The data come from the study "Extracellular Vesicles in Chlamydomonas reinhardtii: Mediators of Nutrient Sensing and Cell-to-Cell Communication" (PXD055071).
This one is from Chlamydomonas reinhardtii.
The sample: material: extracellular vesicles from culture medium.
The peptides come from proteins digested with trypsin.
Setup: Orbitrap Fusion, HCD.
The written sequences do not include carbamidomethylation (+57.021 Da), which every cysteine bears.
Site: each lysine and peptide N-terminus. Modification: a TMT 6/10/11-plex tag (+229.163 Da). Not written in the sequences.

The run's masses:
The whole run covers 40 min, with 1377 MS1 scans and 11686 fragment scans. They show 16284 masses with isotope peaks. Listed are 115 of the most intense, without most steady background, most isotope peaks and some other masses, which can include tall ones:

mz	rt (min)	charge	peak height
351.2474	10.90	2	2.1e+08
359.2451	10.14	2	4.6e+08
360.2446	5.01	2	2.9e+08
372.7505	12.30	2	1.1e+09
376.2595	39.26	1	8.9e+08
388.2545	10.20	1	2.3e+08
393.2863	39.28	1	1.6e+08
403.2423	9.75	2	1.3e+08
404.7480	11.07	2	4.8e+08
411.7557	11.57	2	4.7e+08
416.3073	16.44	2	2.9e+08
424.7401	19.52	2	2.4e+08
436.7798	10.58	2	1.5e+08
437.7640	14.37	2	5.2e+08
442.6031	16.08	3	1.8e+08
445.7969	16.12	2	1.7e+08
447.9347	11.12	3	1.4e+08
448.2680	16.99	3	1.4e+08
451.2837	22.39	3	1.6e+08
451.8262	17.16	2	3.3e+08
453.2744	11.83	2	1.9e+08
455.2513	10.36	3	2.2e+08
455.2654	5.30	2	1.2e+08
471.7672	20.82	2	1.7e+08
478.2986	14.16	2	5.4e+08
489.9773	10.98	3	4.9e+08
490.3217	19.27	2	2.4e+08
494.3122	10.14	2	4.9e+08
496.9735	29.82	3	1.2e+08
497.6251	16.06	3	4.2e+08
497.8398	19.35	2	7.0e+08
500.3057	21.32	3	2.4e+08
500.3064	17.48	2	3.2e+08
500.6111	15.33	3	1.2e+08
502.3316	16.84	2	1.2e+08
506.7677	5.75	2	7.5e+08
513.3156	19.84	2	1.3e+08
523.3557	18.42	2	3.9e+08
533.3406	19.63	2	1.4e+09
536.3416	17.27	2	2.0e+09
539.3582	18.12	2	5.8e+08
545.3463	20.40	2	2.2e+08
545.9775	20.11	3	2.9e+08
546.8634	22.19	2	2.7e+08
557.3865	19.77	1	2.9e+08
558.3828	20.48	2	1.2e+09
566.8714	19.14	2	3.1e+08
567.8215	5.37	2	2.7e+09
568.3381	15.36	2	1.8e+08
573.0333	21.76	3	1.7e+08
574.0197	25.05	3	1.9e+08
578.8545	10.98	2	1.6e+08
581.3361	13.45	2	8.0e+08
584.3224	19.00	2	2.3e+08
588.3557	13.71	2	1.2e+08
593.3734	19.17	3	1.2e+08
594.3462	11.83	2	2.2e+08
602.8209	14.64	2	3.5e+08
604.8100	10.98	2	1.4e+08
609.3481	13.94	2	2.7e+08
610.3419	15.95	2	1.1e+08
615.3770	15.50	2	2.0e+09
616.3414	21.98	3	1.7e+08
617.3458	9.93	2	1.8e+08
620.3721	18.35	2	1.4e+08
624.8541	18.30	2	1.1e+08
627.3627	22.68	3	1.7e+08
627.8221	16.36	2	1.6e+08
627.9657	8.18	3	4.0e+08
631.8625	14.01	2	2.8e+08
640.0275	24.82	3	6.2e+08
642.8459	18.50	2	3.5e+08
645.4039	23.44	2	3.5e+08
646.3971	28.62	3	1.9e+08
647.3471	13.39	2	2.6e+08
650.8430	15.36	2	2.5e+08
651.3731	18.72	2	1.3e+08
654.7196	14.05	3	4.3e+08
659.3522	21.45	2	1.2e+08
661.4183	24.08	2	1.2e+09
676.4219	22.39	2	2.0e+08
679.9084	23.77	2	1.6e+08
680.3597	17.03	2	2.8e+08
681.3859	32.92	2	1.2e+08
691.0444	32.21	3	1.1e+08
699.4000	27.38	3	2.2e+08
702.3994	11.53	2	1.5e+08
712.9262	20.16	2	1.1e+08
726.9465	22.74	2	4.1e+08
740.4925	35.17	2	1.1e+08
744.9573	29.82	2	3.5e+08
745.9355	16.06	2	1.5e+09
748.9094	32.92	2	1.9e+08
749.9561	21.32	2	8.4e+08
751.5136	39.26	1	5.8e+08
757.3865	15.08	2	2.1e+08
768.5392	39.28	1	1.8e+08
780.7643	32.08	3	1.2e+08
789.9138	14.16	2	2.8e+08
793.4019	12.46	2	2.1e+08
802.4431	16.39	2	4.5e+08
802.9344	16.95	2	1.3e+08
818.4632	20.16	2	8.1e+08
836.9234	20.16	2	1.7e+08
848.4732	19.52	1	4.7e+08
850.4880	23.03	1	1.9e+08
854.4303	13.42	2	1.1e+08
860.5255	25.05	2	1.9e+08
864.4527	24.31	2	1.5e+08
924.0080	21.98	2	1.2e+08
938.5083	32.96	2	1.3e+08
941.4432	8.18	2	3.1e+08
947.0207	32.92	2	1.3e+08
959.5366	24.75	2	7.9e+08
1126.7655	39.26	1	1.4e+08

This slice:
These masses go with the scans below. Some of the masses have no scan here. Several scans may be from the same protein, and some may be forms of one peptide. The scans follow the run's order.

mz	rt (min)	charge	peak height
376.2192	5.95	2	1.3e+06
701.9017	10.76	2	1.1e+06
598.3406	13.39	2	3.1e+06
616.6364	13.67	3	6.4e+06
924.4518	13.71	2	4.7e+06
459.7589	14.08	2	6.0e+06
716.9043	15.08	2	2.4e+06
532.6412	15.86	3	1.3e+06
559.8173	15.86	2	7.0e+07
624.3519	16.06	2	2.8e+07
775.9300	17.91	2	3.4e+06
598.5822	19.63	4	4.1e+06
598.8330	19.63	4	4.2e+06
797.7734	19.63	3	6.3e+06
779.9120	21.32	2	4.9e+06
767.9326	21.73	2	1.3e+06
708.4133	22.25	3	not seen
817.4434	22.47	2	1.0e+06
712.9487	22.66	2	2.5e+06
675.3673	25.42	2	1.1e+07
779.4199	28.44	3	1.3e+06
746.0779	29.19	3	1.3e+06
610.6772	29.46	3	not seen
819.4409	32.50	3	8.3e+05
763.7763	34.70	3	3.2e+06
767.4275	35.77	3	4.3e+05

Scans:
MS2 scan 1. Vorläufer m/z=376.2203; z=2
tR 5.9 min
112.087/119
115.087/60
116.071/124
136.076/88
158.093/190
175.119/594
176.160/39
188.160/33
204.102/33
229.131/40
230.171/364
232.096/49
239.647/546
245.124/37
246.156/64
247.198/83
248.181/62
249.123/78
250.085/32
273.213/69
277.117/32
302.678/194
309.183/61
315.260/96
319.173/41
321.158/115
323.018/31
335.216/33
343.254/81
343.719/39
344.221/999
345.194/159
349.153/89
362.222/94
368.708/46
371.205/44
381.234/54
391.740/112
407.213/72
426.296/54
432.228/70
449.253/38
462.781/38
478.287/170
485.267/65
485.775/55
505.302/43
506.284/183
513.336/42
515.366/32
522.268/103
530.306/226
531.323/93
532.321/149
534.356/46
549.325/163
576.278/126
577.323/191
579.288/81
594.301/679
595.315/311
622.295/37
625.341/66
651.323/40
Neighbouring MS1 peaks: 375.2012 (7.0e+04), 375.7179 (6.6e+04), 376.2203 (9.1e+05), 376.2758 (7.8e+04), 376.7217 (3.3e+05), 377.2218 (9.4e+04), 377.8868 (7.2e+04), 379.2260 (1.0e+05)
Top candidate: not identified

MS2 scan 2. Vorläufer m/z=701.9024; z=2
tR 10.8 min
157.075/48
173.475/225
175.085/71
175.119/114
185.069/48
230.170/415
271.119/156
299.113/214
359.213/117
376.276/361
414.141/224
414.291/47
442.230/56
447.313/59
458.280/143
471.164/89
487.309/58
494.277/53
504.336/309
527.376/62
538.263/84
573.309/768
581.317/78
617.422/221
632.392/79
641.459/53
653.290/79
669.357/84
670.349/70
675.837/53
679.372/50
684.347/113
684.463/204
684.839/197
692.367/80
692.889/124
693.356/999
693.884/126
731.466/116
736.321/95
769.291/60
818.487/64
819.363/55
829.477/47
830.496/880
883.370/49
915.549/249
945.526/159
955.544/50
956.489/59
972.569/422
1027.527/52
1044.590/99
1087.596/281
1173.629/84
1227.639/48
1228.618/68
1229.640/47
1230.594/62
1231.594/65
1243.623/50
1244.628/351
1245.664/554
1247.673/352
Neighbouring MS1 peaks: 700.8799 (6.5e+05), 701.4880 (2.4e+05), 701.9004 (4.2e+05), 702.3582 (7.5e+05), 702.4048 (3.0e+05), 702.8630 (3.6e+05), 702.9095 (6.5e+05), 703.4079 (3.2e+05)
Top candidate: EVDPTGQAK
Probability: 95%
Fragment annotation:
- cleaved tag, 230.17
- b1, 359.21
- y1, 376.28
- y2, 447.31
- b2, 458.28
- b3, 573.31
- y4, 632.39
- precursor-H2O++, 692.89
- y6, 830.50
- y7, 945.53
- b7, 956.49
- b8, 1027.53
- y8, 1044.59

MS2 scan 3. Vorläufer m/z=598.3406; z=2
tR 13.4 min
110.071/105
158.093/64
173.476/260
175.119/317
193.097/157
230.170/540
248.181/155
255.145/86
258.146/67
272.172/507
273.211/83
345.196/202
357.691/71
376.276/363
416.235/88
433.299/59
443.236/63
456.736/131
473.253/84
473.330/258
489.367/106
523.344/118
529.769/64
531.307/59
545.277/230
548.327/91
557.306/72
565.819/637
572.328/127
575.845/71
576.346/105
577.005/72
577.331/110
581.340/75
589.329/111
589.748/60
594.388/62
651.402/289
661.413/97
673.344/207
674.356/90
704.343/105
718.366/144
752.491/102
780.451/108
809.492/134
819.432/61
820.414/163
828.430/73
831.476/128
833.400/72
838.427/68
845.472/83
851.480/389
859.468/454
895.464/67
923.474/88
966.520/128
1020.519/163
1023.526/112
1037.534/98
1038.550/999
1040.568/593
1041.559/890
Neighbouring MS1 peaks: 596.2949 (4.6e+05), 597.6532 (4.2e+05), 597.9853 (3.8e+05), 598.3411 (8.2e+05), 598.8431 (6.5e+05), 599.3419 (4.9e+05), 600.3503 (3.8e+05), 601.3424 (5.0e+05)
Top candidate: DAEGAFK
Probability: 99%
Fragment annotation:
- cleaved tag, 230.17
- b1, 345.20
- y1, 376.28
- b2, 416.24
- y2, 523.34
- b3, 545.28
- precursor-H2O++, 589.33
- y3, 594.39
- y4, 651.40
- b5, 673.34
- y5, 780.45
- b6, 820.41
- y6, 851.48

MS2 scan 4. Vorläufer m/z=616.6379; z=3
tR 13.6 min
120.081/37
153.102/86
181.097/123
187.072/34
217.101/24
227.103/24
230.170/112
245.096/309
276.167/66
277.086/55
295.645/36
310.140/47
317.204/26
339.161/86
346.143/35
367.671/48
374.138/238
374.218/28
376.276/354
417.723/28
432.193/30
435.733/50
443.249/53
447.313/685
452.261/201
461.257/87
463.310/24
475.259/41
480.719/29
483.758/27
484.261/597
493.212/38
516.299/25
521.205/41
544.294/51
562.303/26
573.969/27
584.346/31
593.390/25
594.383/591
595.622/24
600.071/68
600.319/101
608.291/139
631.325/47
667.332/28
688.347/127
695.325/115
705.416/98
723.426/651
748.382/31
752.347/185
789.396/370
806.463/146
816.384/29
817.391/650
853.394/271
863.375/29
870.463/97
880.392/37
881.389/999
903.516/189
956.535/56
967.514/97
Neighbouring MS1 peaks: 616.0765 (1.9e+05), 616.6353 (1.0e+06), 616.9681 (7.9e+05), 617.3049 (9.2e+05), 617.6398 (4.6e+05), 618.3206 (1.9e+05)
Top candidate: SGSM[+15.9949]SGEPM[+15.9949]EFAK
Probability: 99%
Fragment annotation:
- immonium F, 120.08
- internal-GE, 187.07
- internal-PM[+15.9949]-CO, 217.10
- internal-EP, 227.10
- cleaved tag, 230.17
- internal-PM[+15.9949], 245.10
- internal-M[+15.9949]E, 277.09
- b1, 317.20
- internal-EPM[+15.9949], 374.14
- y1, 376.28
- y5++, 435.73
- b3-H2O, 443.25
- y2, 447.31
- y6-CH4SO++, 452.26
- b3, 461.26
- y6-H2O++, 475.26
- y6++, 484.26
- internal-PM[+15.9949]EF, 521.21
- b4-CH4SO, 544.29
- y3, 594.38
- b4, 608.29
- b5-CH4SO, 631.33
- a5, 667.33
- b6-CH4SO, 688.35
- b5, 695.33
- y4-H2O, 705.42
- y4, 723.43
- b6, 752.35
- y5-CH4SO, 806.46
- b7-CH4SO, 817.39
- a7, 853.39
- b7-H2O, 863.38
- y5, 870.46
- b7, 881.39
- y6-CH4SO, 903.52
- y6, 967.51

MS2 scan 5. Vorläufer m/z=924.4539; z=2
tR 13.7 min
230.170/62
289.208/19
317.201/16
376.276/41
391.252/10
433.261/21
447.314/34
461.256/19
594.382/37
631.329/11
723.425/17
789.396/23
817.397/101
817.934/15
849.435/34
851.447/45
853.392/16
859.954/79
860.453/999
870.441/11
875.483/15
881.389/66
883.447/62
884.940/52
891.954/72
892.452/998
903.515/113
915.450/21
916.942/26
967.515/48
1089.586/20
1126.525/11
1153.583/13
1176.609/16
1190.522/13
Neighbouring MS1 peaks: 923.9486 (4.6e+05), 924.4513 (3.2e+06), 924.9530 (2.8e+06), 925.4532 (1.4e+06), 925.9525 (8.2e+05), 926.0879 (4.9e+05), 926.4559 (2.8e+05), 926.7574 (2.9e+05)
The same neutral mass as scan 4, at another charge and at about the same time. Recurring here: scan 4's b1, b3, b7, y1, y2, y3, y4 and y6.
Top candidate: SGSM[+15.9949]SGEPM[+15.9949]EFAK
Probability: 90%
Fragment annotation:
- cleaved tag, 230.17
- a1, 289.21
- b1, 317.20
- y1, 376.28
- a3, 433.26
- y2, 447.31
- b3, 461.26
- y3, 594.38
- b5-CH4SO, 631.33
- y4, 723.43
- a7, 853.39
- b7, 881.39
- precursor-CH4SO++, 892.45
- y6-CH4SO, 903.52
- precursor-H2O++, 915.45
- y6, 967.52
- y8-CH4SO, 1089.59
- y8, 1153.58
- y9-CH4SO, 1176.61
- b10-CH4SO, 1190.52

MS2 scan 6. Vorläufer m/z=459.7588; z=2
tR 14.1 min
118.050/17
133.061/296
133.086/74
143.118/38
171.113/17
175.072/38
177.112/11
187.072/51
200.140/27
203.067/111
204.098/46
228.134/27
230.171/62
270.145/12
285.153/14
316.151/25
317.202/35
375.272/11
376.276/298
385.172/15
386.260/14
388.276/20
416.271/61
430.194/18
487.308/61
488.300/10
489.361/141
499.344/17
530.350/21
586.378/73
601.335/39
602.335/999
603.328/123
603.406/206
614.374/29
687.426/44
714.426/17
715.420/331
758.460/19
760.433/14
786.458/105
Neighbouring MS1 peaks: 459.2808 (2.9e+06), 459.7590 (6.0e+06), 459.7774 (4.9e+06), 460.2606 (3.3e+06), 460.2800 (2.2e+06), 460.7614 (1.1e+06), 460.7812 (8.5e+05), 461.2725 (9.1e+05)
Top candidate: unidentified

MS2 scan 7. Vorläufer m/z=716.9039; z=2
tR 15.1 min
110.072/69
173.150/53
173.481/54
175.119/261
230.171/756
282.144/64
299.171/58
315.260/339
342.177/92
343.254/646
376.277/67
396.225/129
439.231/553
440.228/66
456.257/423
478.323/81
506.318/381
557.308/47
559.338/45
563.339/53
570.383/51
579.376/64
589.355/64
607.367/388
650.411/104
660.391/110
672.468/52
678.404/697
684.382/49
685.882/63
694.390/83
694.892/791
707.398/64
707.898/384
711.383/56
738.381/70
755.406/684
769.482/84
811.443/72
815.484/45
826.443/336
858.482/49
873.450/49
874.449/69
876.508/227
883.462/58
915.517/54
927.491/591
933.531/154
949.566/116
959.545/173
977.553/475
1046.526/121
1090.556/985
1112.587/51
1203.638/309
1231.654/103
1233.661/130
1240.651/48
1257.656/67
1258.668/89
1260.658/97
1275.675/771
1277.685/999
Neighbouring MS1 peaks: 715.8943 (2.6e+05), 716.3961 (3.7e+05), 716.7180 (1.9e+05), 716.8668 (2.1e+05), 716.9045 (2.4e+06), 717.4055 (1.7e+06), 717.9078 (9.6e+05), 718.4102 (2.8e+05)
Top candidate: LYTAPTTPPSR
Probability: 99%
Fragment annotation:
- y1, 175.12
- cleaved tag, 230.17
- internal-PPS, 282.14
- a1, 315.26
- y3-NH3, 342.18
- b1, 343.25
- y4-NH3, 439.23
- y4, 456.26
- a2, 478.32
- b2, 506.32
- y5, 557.31
- a3, 579.38
- b3-H2O, 589.36
- b3, 607.37
- a4, 650.41
- b4-H2O, 660.39
- b4, 678.40
- precursor-H2O++, 707.90
- y7-NH3, 738.38
- y7, 755.41
- y8, 826.44
- b6, 876.51
- y9, 927.49
- b7-H2O, 959.55
- b7, 977.55
- y10, 1090.56

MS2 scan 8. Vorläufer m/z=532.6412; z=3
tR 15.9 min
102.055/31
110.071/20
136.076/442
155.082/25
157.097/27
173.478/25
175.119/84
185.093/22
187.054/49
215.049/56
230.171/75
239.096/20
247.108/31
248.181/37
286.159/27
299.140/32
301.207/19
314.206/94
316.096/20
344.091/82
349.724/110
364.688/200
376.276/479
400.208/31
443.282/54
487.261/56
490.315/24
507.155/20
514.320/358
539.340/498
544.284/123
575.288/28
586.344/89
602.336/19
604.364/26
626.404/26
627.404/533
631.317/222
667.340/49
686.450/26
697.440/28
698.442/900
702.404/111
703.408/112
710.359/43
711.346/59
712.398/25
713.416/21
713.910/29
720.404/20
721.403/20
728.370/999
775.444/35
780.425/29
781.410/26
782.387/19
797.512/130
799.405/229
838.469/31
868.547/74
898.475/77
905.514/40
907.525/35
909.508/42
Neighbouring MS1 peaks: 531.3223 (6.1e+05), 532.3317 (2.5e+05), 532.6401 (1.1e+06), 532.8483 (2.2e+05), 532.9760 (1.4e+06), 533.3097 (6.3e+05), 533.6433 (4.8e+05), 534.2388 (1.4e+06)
Top candidate: AAAALAVAPSGPSQR
Probability: 99%
Fragment annotation:
- internal-GP, 155.08
- internal-PS-CO, 157.10
- y1, 175.12
- internal-PS, 185.09
- cleaved tag, 230.17
- b1, 301.21
- y7++, 364.69
- y8++, 400.21
- b3, 443.28
- y4, 487.26
- b4, 514.32
- y5, 544.28
- b5, 627.40
- y6, 631.32
- b6, 698.44
- y7-H2O, 710.36
- y7-NH3, 711.35
- y7, 728.37
- y8-NH3, 782.39
- b7, 797.51
- y8, 799.41
- b8, 868.55
- y9, 898.48

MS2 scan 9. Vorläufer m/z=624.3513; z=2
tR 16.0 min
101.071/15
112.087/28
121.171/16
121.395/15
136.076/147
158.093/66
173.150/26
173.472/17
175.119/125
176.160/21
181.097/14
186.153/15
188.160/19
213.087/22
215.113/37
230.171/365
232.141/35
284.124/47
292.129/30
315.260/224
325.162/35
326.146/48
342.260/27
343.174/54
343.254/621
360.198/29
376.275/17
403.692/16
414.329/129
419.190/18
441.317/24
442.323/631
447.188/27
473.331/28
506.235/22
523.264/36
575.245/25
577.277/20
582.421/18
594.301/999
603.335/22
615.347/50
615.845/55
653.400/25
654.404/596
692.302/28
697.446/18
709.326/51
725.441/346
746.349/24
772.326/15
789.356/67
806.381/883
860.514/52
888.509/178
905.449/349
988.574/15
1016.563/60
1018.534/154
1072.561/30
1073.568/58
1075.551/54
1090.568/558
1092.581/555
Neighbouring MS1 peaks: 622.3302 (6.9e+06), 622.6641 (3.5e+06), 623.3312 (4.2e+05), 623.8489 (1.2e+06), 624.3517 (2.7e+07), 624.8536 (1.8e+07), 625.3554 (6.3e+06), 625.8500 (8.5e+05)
Top candidate: LVPDAYQGR
Probability: 99%
Fragment annotation:
- immonium Q, 101.07
- immonium R-NH3, 112.09
- immonium Y, 136.08
- y1-NH3, 158.09
- y1, 175.12
- internal-PD, 213.09
- y2-NH3, 215.11
- cleaved tag, 230.17
- y2, 232.14
- internal-PDA, 284.12
- internal-YQ, 292.13
- a1, 315.26
- y3-NH3, 343.17
- b1, 343.25
- y3, 360.20
- y7++, 403.69
- a2, 414.33
- b2, 442.32
- internal-PDAY, 447.19
- y4-NH3, 506.24
- y4, 523.26
- internal-PDAYQ, 575.25
- y5-NH3, 577.28
- y5, 594.30
- precursor-H2O++, 615.35
- precursor-NH3++, 615.85
- b4, 654.40
- y6-NH3, 692.30
- a5, 697.45
- y6, 709.33
- b5, 725.44
- y7-NH3, 789.36
- y7, 806.38
- a6, 860.51
- b6, 888.51
- y8, 905.45
- a7, 988.57
- b7, 1016.56

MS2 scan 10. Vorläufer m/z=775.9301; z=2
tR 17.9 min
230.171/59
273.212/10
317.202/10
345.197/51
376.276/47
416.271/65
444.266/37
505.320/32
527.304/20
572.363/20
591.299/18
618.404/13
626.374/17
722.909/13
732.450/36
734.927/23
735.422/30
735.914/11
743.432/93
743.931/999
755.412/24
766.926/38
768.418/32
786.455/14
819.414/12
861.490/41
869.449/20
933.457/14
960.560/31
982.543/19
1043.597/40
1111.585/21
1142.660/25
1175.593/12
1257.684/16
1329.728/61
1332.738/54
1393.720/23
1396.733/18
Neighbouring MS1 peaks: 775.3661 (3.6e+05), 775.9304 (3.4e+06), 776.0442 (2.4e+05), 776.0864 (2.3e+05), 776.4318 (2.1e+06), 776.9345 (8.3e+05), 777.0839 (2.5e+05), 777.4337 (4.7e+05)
Top candidate: DVM[+15.9949]VENIEK
Probability: 99%
Fragment annotation:
- cleaved tag, 230.17
- a1, 317.20
- b1, 345.20
- y1, 376.28
- a2, 416.27
- b2, 444.27
- y2, 505.32
- b3-CH4SO, 527.30
- b3, 591.30
- y3, 618.40
- b4-CH4SO, 626.37
- y4, 732.45
- precursor-CH4SO++, 743.93
- b5-CH4SO, 755.41
- precursor-H2O++, 766.93
- b5, 819.41
- y5, 861.49
- b6, 933.46
- y6, 960.56
- b7-CH4SO, 982.54
- y7-CH4SO, 1043.60
- b8-CH4SO, 1111.59
- y8-CH4SO, 1142.66
- b8, 1175.59

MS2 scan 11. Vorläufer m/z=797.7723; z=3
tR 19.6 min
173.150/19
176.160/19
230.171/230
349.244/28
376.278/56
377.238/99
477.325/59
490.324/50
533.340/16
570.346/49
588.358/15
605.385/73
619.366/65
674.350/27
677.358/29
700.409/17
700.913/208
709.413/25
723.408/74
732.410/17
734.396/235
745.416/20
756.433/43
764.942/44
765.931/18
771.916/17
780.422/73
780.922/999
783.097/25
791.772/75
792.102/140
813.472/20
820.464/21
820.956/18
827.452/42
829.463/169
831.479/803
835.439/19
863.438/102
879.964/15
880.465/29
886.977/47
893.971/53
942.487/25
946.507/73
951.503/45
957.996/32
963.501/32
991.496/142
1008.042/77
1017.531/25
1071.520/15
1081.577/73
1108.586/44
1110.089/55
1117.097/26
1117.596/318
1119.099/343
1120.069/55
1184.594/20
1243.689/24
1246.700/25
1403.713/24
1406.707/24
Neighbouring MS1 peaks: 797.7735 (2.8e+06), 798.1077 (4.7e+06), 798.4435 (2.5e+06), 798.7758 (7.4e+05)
Top candidate: FLEDEQPKDPEQTK
Probability: 99%
Fragment annotation:
- cleaved tag, 230.17
- a1, 349.24
- y1, 376.28
- b1, 377.24
- y2, 477.33
- b2, 490.32
- internal-PKD, 570.35
- y3-NH3, 588.36
- y3, 605.39
- b3, 619.37
- y8++, 700.91
- b8++, 723.41
- b4, 734.40
- y9-NH3++, 756.43
- y9++, 764.94
- b9-H2O++, 771.92
- b9++, 780.92
- precursor-H2O+++, 791.77
- precursor-NH3+++, 792.10
- y5-H2O, 813.47
- y10-H2O++, 820.46
- y10-NH3++, 820.96
- y10++, 829.46
- y5, 831.48
- a5, 835.44
- b5, 863.44
- y11++, 886.98
- b11++, 893.97
- y12-H2O++, 942.49
- y6, 946.51
- y12++, 951.50
- b12++, 958.00
- a6, 963.50
- b6, 991.50
- y13++, 1008.04
- b7-NH3, 1071.52

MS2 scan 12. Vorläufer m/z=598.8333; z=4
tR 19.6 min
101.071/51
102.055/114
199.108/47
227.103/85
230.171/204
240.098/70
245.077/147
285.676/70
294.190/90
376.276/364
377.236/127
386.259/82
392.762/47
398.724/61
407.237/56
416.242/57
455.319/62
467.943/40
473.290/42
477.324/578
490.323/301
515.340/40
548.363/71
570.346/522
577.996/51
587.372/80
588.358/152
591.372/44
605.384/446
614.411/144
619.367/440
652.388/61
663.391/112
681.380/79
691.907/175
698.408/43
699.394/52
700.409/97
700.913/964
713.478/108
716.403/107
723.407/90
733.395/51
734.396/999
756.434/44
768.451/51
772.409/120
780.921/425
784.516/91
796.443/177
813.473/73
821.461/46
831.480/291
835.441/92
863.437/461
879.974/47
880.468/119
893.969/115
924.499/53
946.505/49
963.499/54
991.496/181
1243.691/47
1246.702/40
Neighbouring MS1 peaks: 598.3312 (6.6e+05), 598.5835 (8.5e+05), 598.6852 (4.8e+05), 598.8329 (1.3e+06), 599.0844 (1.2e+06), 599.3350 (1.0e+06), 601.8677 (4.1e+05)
Top candidate: FLEDEQPKDPEQTK isolated at M+1
Probability: 99%
Fragment annotation:
- immonium Q, 101.07
- immonium E, 102.06
- internal-PE-CO, 199.11
- internal-PE, 227.10
- cleaved tag, 230.17
- internal-ED, 245.08
- y3-H2O++, 294.19
- y1, 376.28
- b1, 377.24
- y5-H2O++, 407.24
- y5++, 416.24
- internal-PK, 455.32
- internal-KD, 473.29
- y2, 477.32
- b2, 490.32
- internal-PKD, 570.35
- y3-H2O, 587.37
- y3-NH3, 588.36
- a3, 591.37
- y3, 605.38
- b3, 619.37
- y7++, 652.39
- y8-H2O++, 691.91
- internal-QPKD, 698.41
- internal-KDPE, 699.39
- y8++, 700.91
- b8++, 723.41
- b4, 734.40
- y9-NH3++, 756.43
- b9-NH3++, 772.41
- b9++, 780.92
- internal-PKDPE, 796.44
- y5-H2O, 813.47
- y5, 831.48
- a5, 835.44
- b5, 863.44
- b11++, 893.97
- internal-PKDPEQ, 924.50
- y6, 946.51
- a6, 963.50
- b6, 991.50

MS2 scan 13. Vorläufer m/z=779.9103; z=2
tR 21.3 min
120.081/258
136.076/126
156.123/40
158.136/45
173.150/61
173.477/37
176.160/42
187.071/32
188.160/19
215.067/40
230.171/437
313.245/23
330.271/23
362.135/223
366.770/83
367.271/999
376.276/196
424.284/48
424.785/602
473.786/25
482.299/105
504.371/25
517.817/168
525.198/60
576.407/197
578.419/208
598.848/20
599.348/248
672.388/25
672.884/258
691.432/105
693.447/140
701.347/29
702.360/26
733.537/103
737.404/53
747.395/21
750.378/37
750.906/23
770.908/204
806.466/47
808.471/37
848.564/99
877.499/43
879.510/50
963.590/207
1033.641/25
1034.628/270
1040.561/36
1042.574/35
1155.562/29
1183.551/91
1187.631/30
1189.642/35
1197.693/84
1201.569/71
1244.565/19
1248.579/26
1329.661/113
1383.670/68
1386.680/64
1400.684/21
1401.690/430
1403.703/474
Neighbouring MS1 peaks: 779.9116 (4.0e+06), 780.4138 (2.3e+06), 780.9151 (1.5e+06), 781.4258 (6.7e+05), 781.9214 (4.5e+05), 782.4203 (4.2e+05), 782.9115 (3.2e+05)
Top candidate: no peptide assigned

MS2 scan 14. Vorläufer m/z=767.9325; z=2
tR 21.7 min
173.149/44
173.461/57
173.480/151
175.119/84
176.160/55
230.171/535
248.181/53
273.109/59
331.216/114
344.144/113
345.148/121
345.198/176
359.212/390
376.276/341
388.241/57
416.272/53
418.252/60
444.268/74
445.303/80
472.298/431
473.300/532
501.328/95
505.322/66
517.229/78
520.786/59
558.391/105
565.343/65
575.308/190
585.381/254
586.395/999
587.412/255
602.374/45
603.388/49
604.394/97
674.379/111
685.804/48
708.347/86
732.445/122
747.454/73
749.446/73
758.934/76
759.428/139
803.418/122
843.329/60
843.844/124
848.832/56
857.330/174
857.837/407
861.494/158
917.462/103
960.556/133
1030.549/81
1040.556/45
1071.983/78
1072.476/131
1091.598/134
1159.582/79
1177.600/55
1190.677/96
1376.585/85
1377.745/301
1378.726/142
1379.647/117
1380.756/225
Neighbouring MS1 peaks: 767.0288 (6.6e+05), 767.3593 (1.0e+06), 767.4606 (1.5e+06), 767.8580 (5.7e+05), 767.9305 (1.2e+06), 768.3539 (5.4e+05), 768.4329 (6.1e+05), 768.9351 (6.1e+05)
Against scan 10, this peptide measures about 16.00 Da lighter. The peaks in common include that scan's b1, b2, y1, y2, y4, y5 and y6. Shifted by that mass: that scan's b3 to 575.31, b5 to 803.42, b6 to 917.46, b8 to 1159.58.
Top candidate: DVMVENIEK
Probability: 99%
Fragment annotation:
- cleaved tag, 230.17
- b1, 345.20
- y1, 376.28
- a2, 416.27
- b2, 444.27
- y2, 505.32
- b3, 575.31
- b4, 674.38
- y4, 732.45
- precursor-H2O++, 758.93
- precursor-NH3++, 759.43
- b5, 803.42
- y5, 861.49
- b6, 917.46
- y6, 960.56
- b7, 1030.55
- y7, 1091.60
- b8, 1159.58
- y8, 1190.68

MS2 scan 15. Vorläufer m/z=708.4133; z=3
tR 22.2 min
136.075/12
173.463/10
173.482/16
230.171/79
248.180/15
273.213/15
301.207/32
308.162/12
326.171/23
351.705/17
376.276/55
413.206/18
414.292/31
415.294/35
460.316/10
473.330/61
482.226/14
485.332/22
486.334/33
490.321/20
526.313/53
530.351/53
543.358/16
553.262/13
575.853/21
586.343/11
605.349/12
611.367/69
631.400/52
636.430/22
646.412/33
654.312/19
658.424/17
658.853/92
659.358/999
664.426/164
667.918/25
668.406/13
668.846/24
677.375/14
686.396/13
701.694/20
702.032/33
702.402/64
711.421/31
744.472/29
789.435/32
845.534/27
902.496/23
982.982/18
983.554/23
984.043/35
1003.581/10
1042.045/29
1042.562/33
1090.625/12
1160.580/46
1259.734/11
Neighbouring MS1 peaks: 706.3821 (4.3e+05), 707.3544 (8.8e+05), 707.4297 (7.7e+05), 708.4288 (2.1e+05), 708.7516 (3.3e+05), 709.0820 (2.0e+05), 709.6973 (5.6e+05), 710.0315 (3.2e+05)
Top candidate: KYSVDVALSPDNK
Probability: 99%
Fragment annotation:
- immonium Y, 136.08
- cleaved tag, 230.17
- y4++, 351.71
- y1, 376.28
- y2, 490.32
- b5++, 526.31
- b6++, 575.85
- y3, 605.35
- b7++, 611.37
- b8++, 667.92
- y4, 702.40
- b9++, 711.42
- y5, 789.44

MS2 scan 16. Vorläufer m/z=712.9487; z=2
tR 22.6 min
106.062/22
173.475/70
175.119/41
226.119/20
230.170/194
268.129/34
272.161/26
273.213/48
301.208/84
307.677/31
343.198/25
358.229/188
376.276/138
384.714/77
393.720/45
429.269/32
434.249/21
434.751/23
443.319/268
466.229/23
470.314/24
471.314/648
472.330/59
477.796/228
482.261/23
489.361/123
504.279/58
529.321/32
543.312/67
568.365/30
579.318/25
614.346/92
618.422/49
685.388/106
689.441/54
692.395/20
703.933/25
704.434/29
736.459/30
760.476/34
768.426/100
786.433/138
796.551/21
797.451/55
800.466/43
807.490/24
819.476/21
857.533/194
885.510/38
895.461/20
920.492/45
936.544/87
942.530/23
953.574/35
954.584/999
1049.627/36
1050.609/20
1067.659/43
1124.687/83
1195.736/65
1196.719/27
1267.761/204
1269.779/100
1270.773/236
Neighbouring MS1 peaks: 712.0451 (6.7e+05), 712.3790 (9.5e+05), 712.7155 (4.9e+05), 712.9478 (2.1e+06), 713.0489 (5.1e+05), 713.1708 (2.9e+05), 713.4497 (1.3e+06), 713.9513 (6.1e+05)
Top candidate: AGLPPAAELK
Probability: 99%
Fragment annotation:
- cleaved tag, 230.17
- a1, 273.21
- b1, 301.21
- b2, 358.23
- y1, 376.28
- y6++, 429.27
- a3, 443.32
- internal-PPAAE, 466.23
- b3, 471.31
- y2-NH3, 472.33
- y7++, 477.80
- internal-PAAEL, 482.26
- y2, 489.36
- b4, 568.37
- internal-PPAAEL, 579.32
- y4, 689.44
- precursor-NH3++, 704.43
- b6, 736.46
- y5, 760.48
- b7, 807.49
- y6, 857.53
- b8, 936.54
- y7, 954.58
- b9, 1049.63
- y8, 1067.66
- y9, 1124.69

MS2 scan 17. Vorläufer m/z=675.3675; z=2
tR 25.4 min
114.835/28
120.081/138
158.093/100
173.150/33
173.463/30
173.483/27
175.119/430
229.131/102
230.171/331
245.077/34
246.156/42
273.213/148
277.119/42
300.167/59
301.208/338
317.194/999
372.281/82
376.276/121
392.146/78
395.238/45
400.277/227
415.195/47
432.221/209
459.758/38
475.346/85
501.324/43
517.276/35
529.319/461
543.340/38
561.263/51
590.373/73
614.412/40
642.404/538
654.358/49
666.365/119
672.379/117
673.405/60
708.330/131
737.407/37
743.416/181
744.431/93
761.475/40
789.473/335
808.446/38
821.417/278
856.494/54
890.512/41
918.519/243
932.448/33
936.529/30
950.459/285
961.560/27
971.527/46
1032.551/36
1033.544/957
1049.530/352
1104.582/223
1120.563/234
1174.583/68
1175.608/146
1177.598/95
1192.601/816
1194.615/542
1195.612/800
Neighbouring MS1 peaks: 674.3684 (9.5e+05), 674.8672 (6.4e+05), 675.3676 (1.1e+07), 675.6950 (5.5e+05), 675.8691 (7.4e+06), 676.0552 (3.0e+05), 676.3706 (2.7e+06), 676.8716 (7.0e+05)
Top candidate: AVELFEDAAR
Probability: 99%
Fragment annotation:
- immonium F, 120.08
- y1-NH3, 158.09
- y1, 175.12
- y2-NH3, 229.13
- cleaved tag, 230.17
- internal-ED, 245.08
- y2, 246.16
- a1, 273.21
- internal-FE, 277.12
- y3-NH3, 300.17
- b1, 301.21
- y3, 317.19
- a2, 372.28
- internal-FED, 392.15
- b2, 400.28
- y4-NH3, 415.20
- y4, 432.22
- a3, 501.32
- b3, 529.32
- y5, 561.26
- a4, 614.41
- b4, 642.40
- precursor-H2O++, 666.37
- y6, 708.33
- a5, 761.48
- b5, 789.47
- y7, 821.42
- b6, 918.52
- y8-H2O, 932.45
- y8, 950.46
- b7, 1033.54
- y9, 1049.53
- b8, 1104.58
- b9, 1175.61

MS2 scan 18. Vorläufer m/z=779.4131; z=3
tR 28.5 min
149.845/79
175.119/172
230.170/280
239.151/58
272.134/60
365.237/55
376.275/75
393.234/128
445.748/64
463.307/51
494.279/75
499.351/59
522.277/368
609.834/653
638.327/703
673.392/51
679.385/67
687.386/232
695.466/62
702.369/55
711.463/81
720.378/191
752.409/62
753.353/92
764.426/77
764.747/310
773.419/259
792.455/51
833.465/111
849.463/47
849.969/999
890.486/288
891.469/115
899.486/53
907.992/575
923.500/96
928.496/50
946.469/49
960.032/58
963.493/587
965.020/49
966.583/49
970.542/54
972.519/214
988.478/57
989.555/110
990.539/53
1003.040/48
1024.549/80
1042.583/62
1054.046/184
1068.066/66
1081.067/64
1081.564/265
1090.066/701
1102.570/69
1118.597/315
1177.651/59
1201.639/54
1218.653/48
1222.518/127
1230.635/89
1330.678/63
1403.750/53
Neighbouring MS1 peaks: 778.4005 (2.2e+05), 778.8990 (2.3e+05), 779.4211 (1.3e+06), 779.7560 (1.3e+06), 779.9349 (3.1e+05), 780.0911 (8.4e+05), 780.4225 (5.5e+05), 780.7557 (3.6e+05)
Top candidate: YEPTIGVEVRPLDFTTNR
Probability: 90%
Fragment annotation:
- y1, 175.12
- cleaved tag, 230.17
- y2-NH3, 272.13
- a1, 365.24
- b1, 393.23
- a2, 494.28
- b2, 522.28
- y10++, 609.83
- y5, 638.33
- b10++, 687.39
- b4-H2O, 702.37
- b4, 720.38
- y6, 753.35
- precursor-H2O+++, 773.42
- b12++, 792.46
- b5, 833.47
- b13++, 849.97
- b6, 890.49
- y16-NH3++, 899.49
- y16++, 907.99
- b14++, 923.50
- y8-NH3, 946.47
- y8, 963.49
- b15-H2O++, 965.02
- y17++, 972.52
- b7, 989.56
- b16++, 1024.55
- b17++, 1081.56
- y9-NH3, 1102.57
- b8, 1118.60
- y10-NH3, 1201.64
- y10, 1218.65
- y11-NH3, 1330.68

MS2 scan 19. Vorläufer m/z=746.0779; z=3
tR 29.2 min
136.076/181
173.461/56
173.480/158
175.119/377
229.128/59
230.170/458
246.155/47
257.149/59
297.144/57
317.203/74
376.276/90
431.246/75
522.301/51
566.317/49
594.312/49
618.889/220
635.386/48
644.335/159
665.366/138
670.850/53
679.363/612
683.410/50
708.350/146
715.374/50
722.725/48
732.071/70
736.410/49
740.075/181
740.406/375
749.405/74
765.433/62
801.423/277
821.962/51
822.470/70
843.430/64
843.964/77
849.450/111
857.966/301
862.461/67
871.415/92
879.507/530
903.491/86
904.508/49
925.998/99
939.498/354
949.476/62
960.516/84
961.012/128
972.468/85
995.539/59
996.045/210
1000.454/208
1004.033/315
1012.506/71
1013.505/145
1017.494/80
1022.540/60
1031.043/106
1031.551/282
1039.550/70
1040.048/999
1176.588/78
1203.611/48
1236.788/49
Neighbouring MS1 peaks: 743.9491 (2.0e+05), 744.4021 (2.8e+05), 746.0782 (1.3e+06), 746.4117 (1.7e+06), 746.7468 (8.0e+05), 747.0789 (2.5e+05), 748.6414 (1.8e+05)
Top candidate: SNYNYEKPFLYLAR
Probability: 99%
Fragment annotation:
- immonium Y, 136.08
- y1, 175.12
- y2-NH3, 229.13
- cleaved tag, 230.17
- y2, 246.16
- b1, 317.20
- b2, 431.25
- y4, 522.30
- a3, 566.32
- b3, 594.31
- y8++, 618.89
- y5, 635.39
- b7-NH3++, 670.85
- b7++, 679.36
- y9++, 683.41
- b4, 708.35
- precursor-H2O+++, 740.08
- precursor-NH3+++, 740.41
- y6-NH3, 765.43
- b9++, 801.42
- y11++, 821.96
- y11++ isotope, 822.47
- b10-NH3++, 849.45
- b10++, 857.97
- b5, 871.42
- y7, 879.51
- y12++, 903.49
- b11++, 939.50
- y13++, 960.52
- y13++ isotope, 961.01
- a6, 972.47
- b12++, 996.05
- b6, 1000.45
- b13-H2O++, 1022.54
- b13++, 1031.55

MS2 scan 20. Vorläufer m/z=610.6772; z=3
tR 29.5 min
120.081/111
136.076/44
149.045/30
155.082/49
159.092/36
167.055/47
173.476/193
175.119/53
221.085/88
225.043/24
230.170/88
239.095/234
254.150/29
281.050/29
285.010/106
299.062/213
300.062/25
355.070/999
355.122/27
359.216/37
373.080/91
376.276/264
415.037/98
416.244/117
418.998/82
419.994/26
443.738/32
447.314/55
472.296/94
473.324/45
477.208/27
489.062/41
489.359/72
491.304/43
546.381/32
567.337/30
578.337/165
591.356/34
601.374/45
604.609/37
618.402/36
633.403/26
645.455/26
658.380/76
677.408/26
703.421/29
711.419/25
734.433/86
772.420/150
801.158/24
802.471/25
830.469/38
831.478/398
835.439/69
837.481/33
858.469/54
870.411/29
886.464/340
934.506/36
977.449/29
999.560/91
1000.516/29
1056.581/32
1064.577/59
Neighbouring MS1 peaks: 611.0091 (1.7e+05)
Top candidate: ELWNNLPGVSDK
Probability: 99%
Fragment annotation:
- immonium W, 159.09
- cleaved tag, 230.17
- internal-PGV, 254.15
- b1, 359.22
- y1, 376.28
- y6++, 416.24
- b2, 472.30
- y2, 491.30
- y3, 578.34
- b3, 658.38
- y4, 677.41
- y5, 734.43
- b4, 772.42
- y6, 831.48
- a5, 858.47
- b5, 886.46
- b6, 999.56

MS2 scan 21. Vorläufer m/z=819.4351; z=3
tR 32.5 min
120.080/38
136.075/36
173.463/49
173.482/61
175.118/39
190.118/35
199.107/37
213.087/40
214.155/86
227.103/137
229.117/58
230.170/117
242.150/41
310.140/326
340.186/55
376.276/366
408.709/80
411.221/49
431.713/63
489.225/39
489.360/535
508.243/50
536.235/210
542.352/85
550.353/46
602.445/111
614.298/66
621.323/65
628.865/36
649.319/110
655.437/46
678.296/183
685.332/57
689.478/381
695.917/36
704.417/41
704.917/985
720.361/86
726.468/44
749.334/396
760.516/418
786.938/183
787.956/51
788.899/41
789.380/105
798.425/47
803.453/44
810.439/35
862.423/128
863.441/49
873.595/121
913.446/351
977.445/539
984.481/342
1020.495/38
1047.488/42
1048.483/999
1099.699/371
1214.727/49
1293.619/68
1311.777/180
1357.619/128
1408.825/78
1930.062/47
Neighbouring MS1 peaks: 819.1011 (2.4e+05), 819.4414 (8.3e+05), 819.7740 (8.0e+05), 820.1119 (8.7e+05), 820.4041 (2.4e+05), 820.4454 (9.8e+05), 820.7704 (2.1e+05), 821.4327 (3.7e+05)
Top candidate: M[+15.9949]DADAIDAPPDPEIASILK
Probability: 99%
Fragment annotation:
- internal-PE-CO, 199.11
- internal-PD, 213.09
- internal-PE, 227.10
- internal-ID, 229.12
- cleaved tag, 230.17
- internal-PPD, 310.14
- internal-PEI, 340.19
- y1, 376.28
- internal-PEIA, 411.22
- y2, 489.36
- internal-PPDPE, 536.24
- y8++, 550.35
- y3, 602.45
- b4-CH4SO, 614.30
- internal-PPDPEI, 649.32
- b4, 678.30
- b5-CH4SO, 685.33
- y4, 689.48
- y11-H2O++, 695.92
- y11++, 704.92
- b5, 749.33
- y5, 760.52
- b6-CH4SO, 798.43
- b6, 862.42
- y6, 873.60
- b7-CH4SO, 913.45
- b7, 977.45
- b8-CH4SO, 984.48
- a8, 1020.50
- b8, 1048.48
- y8, 1099.70
- y9, 1214.73
- b11-CH4SO, 1293.62
- y10, 1311.78
- b11, 1357.62
- y11, 1408.83

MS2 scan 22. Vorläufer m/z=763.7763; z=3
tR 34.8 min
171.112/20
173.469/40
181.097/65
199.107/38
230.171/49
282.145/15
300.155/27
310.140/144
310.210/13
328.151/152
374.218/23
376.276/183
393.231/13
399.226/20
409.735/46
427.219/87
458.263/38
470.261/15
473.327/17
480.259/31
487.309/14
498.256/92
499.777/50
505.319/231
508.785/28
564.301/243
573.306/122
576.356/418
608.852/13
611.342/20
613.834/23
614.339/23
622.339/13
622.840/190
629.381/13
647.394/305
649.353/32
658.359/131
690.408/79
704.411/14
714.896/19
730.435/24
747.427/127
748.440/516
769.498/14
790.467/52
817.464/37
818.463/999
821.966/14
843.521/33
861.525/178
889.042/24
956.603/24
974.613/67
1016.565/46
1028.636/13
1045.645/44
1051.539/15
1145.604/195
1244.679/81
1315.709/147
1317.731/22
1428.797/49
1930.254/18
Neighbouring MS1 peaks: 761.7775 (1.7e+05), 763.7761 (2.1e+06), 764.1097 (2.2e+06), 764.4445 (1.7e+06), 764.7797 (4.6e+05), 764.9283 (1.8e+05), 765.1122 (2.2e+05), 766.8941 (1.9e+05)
Top candidate: YSPLGAPTEVALLTAAEK
Probability: 99%
Fragment annotation:
- internal-LG, 171.11
- internal-PT-H2O, 181.10
- internal-PT, 199.11
- cleaved tag, 230.17
- internal-EVA-H2O, 282.15
- internal-EVA, 300.16
- internal-PTE-H2O, 310.14
- internal-PTE, 328.15
- y1, 376.28
- b1, 393.23
- internal-PTEV, 427.22
- y2-H2O, 487.31
- internal-PTEVA, 498.26
- y2, 505.32
- y3, 576.36
- internal-PTEVAL, 611.34
- y4-H2O, 629.38
- y4, 647.39
- b4, 690.41
- y5-H2O, 730.44
- b5, 747.43
- y5, 748.44
- a6, 790.47
- b6, 818.46
- y6-H2O, 843.52
- y6, 861.53
- y7-H2O, 956.60
- y7, 974.61
- b8, 1016.57
- y8, 1045.65
- b9, 1145.60
- b10, 1244.68
- b11, 1315.71
- b12, 1428.80

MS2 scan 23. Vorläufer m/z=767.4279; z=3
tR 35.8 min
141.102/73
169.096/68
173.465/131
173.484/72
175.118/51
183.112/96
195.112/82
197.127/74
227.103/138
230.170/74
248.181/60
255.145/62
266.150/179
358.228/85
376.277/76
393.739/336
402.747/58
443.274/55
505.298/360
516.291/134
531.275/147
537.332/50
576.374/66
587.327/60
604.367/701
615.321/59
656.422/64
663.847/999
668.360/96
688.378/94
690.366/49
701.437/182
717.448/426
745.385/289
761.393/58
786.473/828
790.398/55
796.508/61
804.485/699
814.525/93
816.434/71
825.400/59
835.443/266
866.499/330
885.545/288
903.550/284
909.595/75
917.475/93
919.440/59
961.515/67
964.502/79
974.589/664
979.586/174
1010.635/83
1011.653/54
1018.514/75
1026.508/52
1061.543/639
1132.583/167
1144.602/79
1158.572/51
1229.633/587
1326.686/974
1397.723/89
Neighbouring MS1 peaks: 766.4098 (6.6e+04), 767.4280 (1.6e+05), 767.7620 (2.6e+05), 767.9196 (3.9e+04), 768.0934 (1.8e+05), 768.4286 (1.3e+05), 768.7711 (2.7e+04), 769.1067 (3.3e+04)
Top candidate: GAFVLSVAPPAPEFTAPFPR
Probability: 99%
Fragment annotation:
- internal-AP-CO, 141.10
- internal-AP, 169.10
- y1, 175.12
- internal-PP, 195.11
- internal-PE, 227.10
- cleaved tag, 230.17
- y2-NH3, 255.15
- internal-APP, 266.15
- b2, 358.23
- b3, 505.30
- y4, 516.29
- y9++, 531.28
- a4, 576.37
- y5, 587.33
- b4, 604.37
- y11++, 615.32
- y12++, 663.85
- y6, 688.38
- y13-H2O++, 690.37
- b5, 717.45
- b6-H2O, 786.47
- b6, 804.49
- y7, 835.44
- b7-H2O, 885.55
- b7, 903.55
- b8, 974.59
- y9, 1061.54
- y10, 1132.58
- y11, 1229.63
- y12, 1326.69
- y13, 1397.72

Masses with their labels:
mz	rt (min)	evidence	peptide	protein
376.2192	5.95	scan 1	unknown	-
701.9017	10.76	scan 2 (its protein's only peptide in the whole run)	EVDPTGQAK	Mitochondrial NADH:ubiquinone oxidoreductase 16 kDa subunit (Q6QAY0) (rests on one peptide)
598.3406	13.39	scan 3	DAEGAFK	Protein kinase domain-containing protein (A0A2K3DA80)
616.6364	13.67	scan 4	SGSM[+15.9949]SGEPM[+15.9949]EFAK	VWFA domain-containing protein (A0A2K3DGS4)
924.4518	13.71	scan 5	SGSM[+15.9949]SGEPM[+15.9949]EFAK	VWFA domain-containing protein (A0A2K3DGS4)
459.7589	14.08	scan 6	unknown	-
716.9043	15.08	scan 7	LYTAPTTPPSR	Uncharacterized protein (A0A2K3DDQ0)
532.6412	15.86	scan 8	AAAALAVAPSGPSQR	Uncharacterized protein (A0A2K3DDQ0)
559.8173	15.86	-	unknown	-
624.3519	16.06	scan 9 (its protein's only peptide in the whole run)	LVPDAYQGR	SRCR domain-containing protein (A0A2K3D9D1) (rests on one peptide)
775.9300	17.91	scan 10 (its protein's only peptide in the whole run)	DVM[+15.9949]VENIEK	Uncharacterized protein (A8IT75) (rests on one peptide)
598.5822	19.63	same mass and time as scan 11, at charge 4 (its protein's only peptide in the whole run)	FLEDEQPKDPEQTK	Uncharacterized protein (A8J906) (rests on one peptide)
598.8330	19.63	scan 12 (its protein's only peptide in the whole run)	FLEDEQPKDPEQTK isolated at M+1	Uncharacterized protein (A8J906) (rests on one peptide)
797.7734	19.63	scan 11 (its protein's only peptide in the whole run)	FLEDEQPKDPEQTK	Uncharacterized protein (A8J906) (rests on one peptide)
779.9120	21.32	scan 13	unknown	-
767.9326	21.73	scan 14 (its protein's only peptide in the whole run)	DVMVENIEK	Uncharacterized protein (A8IT75) (rests on one peptide)
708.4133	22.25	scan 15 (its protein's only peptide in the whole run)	KYSVDVALSPDNK	Uncharacterized protein (A8I528) (rests on one peptide)
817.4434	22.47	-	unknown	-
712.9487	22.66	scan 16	AGLPPAAELK	Sodium/potassium exporting P-type ATPase 1 (A0A2K3DFK1)
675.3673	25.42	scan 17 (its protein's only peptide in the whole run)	AVELFEDAAR	Uncharacterized protein (A8I1Y7) (rests on one peptide)
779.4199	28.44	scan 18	YEPTIGVEVRPLDFTTNR	GTP-binding nuclear protein (A8IRX5)
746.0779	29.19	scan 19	SNYNYEKPFLYLAR	GTP-binding nuclear protein (A8IRX5)
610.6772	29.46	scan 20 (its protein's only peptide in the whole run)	ELWNNLPGVSDK	EF-hand domain-containing protein (A0A2K3DZA1) (rests on one peptide)
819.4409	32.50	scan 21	M[+15.9949]DADAIDAPPDPEIASILK	Protein kinase domain-containing protein (A0A2K3DA80)
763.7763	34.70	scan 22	YSPLGAPTEVALLTAAEK	Sodium/potassium exporting P-type ATPase 1 (A0A2K3DFK1)
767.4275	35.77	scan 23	GAFVLSVAPPAPEFTAPFPR	VWFA domain-containing protein (A0A2K3DGS4)

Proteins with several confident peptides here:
- Scans 3 and 21: 2 peptides of Protein kinase domain-containing protein (CHLRE_10g436100v5, A0A2K3DA80). These scans cover residues 122-140 and 165-171 of its 1071 residues.
- Scans 4, 5 and 23: 2 peptides of VWFA domain-containing protein (CHLRE_08g364300v5, A0A2K3DGS4). These scans cover residues 305-324 and 333-345 of its 770 residues.
- Scans 7 and 8: 2 peptides of Uncharacterized protein (CHLRE_09g387900v5, A0A2K3DDQ0). These scans cover residues 344-354 and 822-836 of its 2480 residues.
- Scans 16 and 22: 2 peptides of Sodium/potassium exporting P-type ATPase 1 (CHLRE_09g410050v5, A0A2K3DFK1). These scans cover residues 517-544 of its 1205 residues.
- Scans 18 and 19: 2 peptides of GTP-binding nuclear protein (CHLRE_03g191050v5, A8IRX5). These scans cover residues 43-60 and 157-170 of its 223 residues.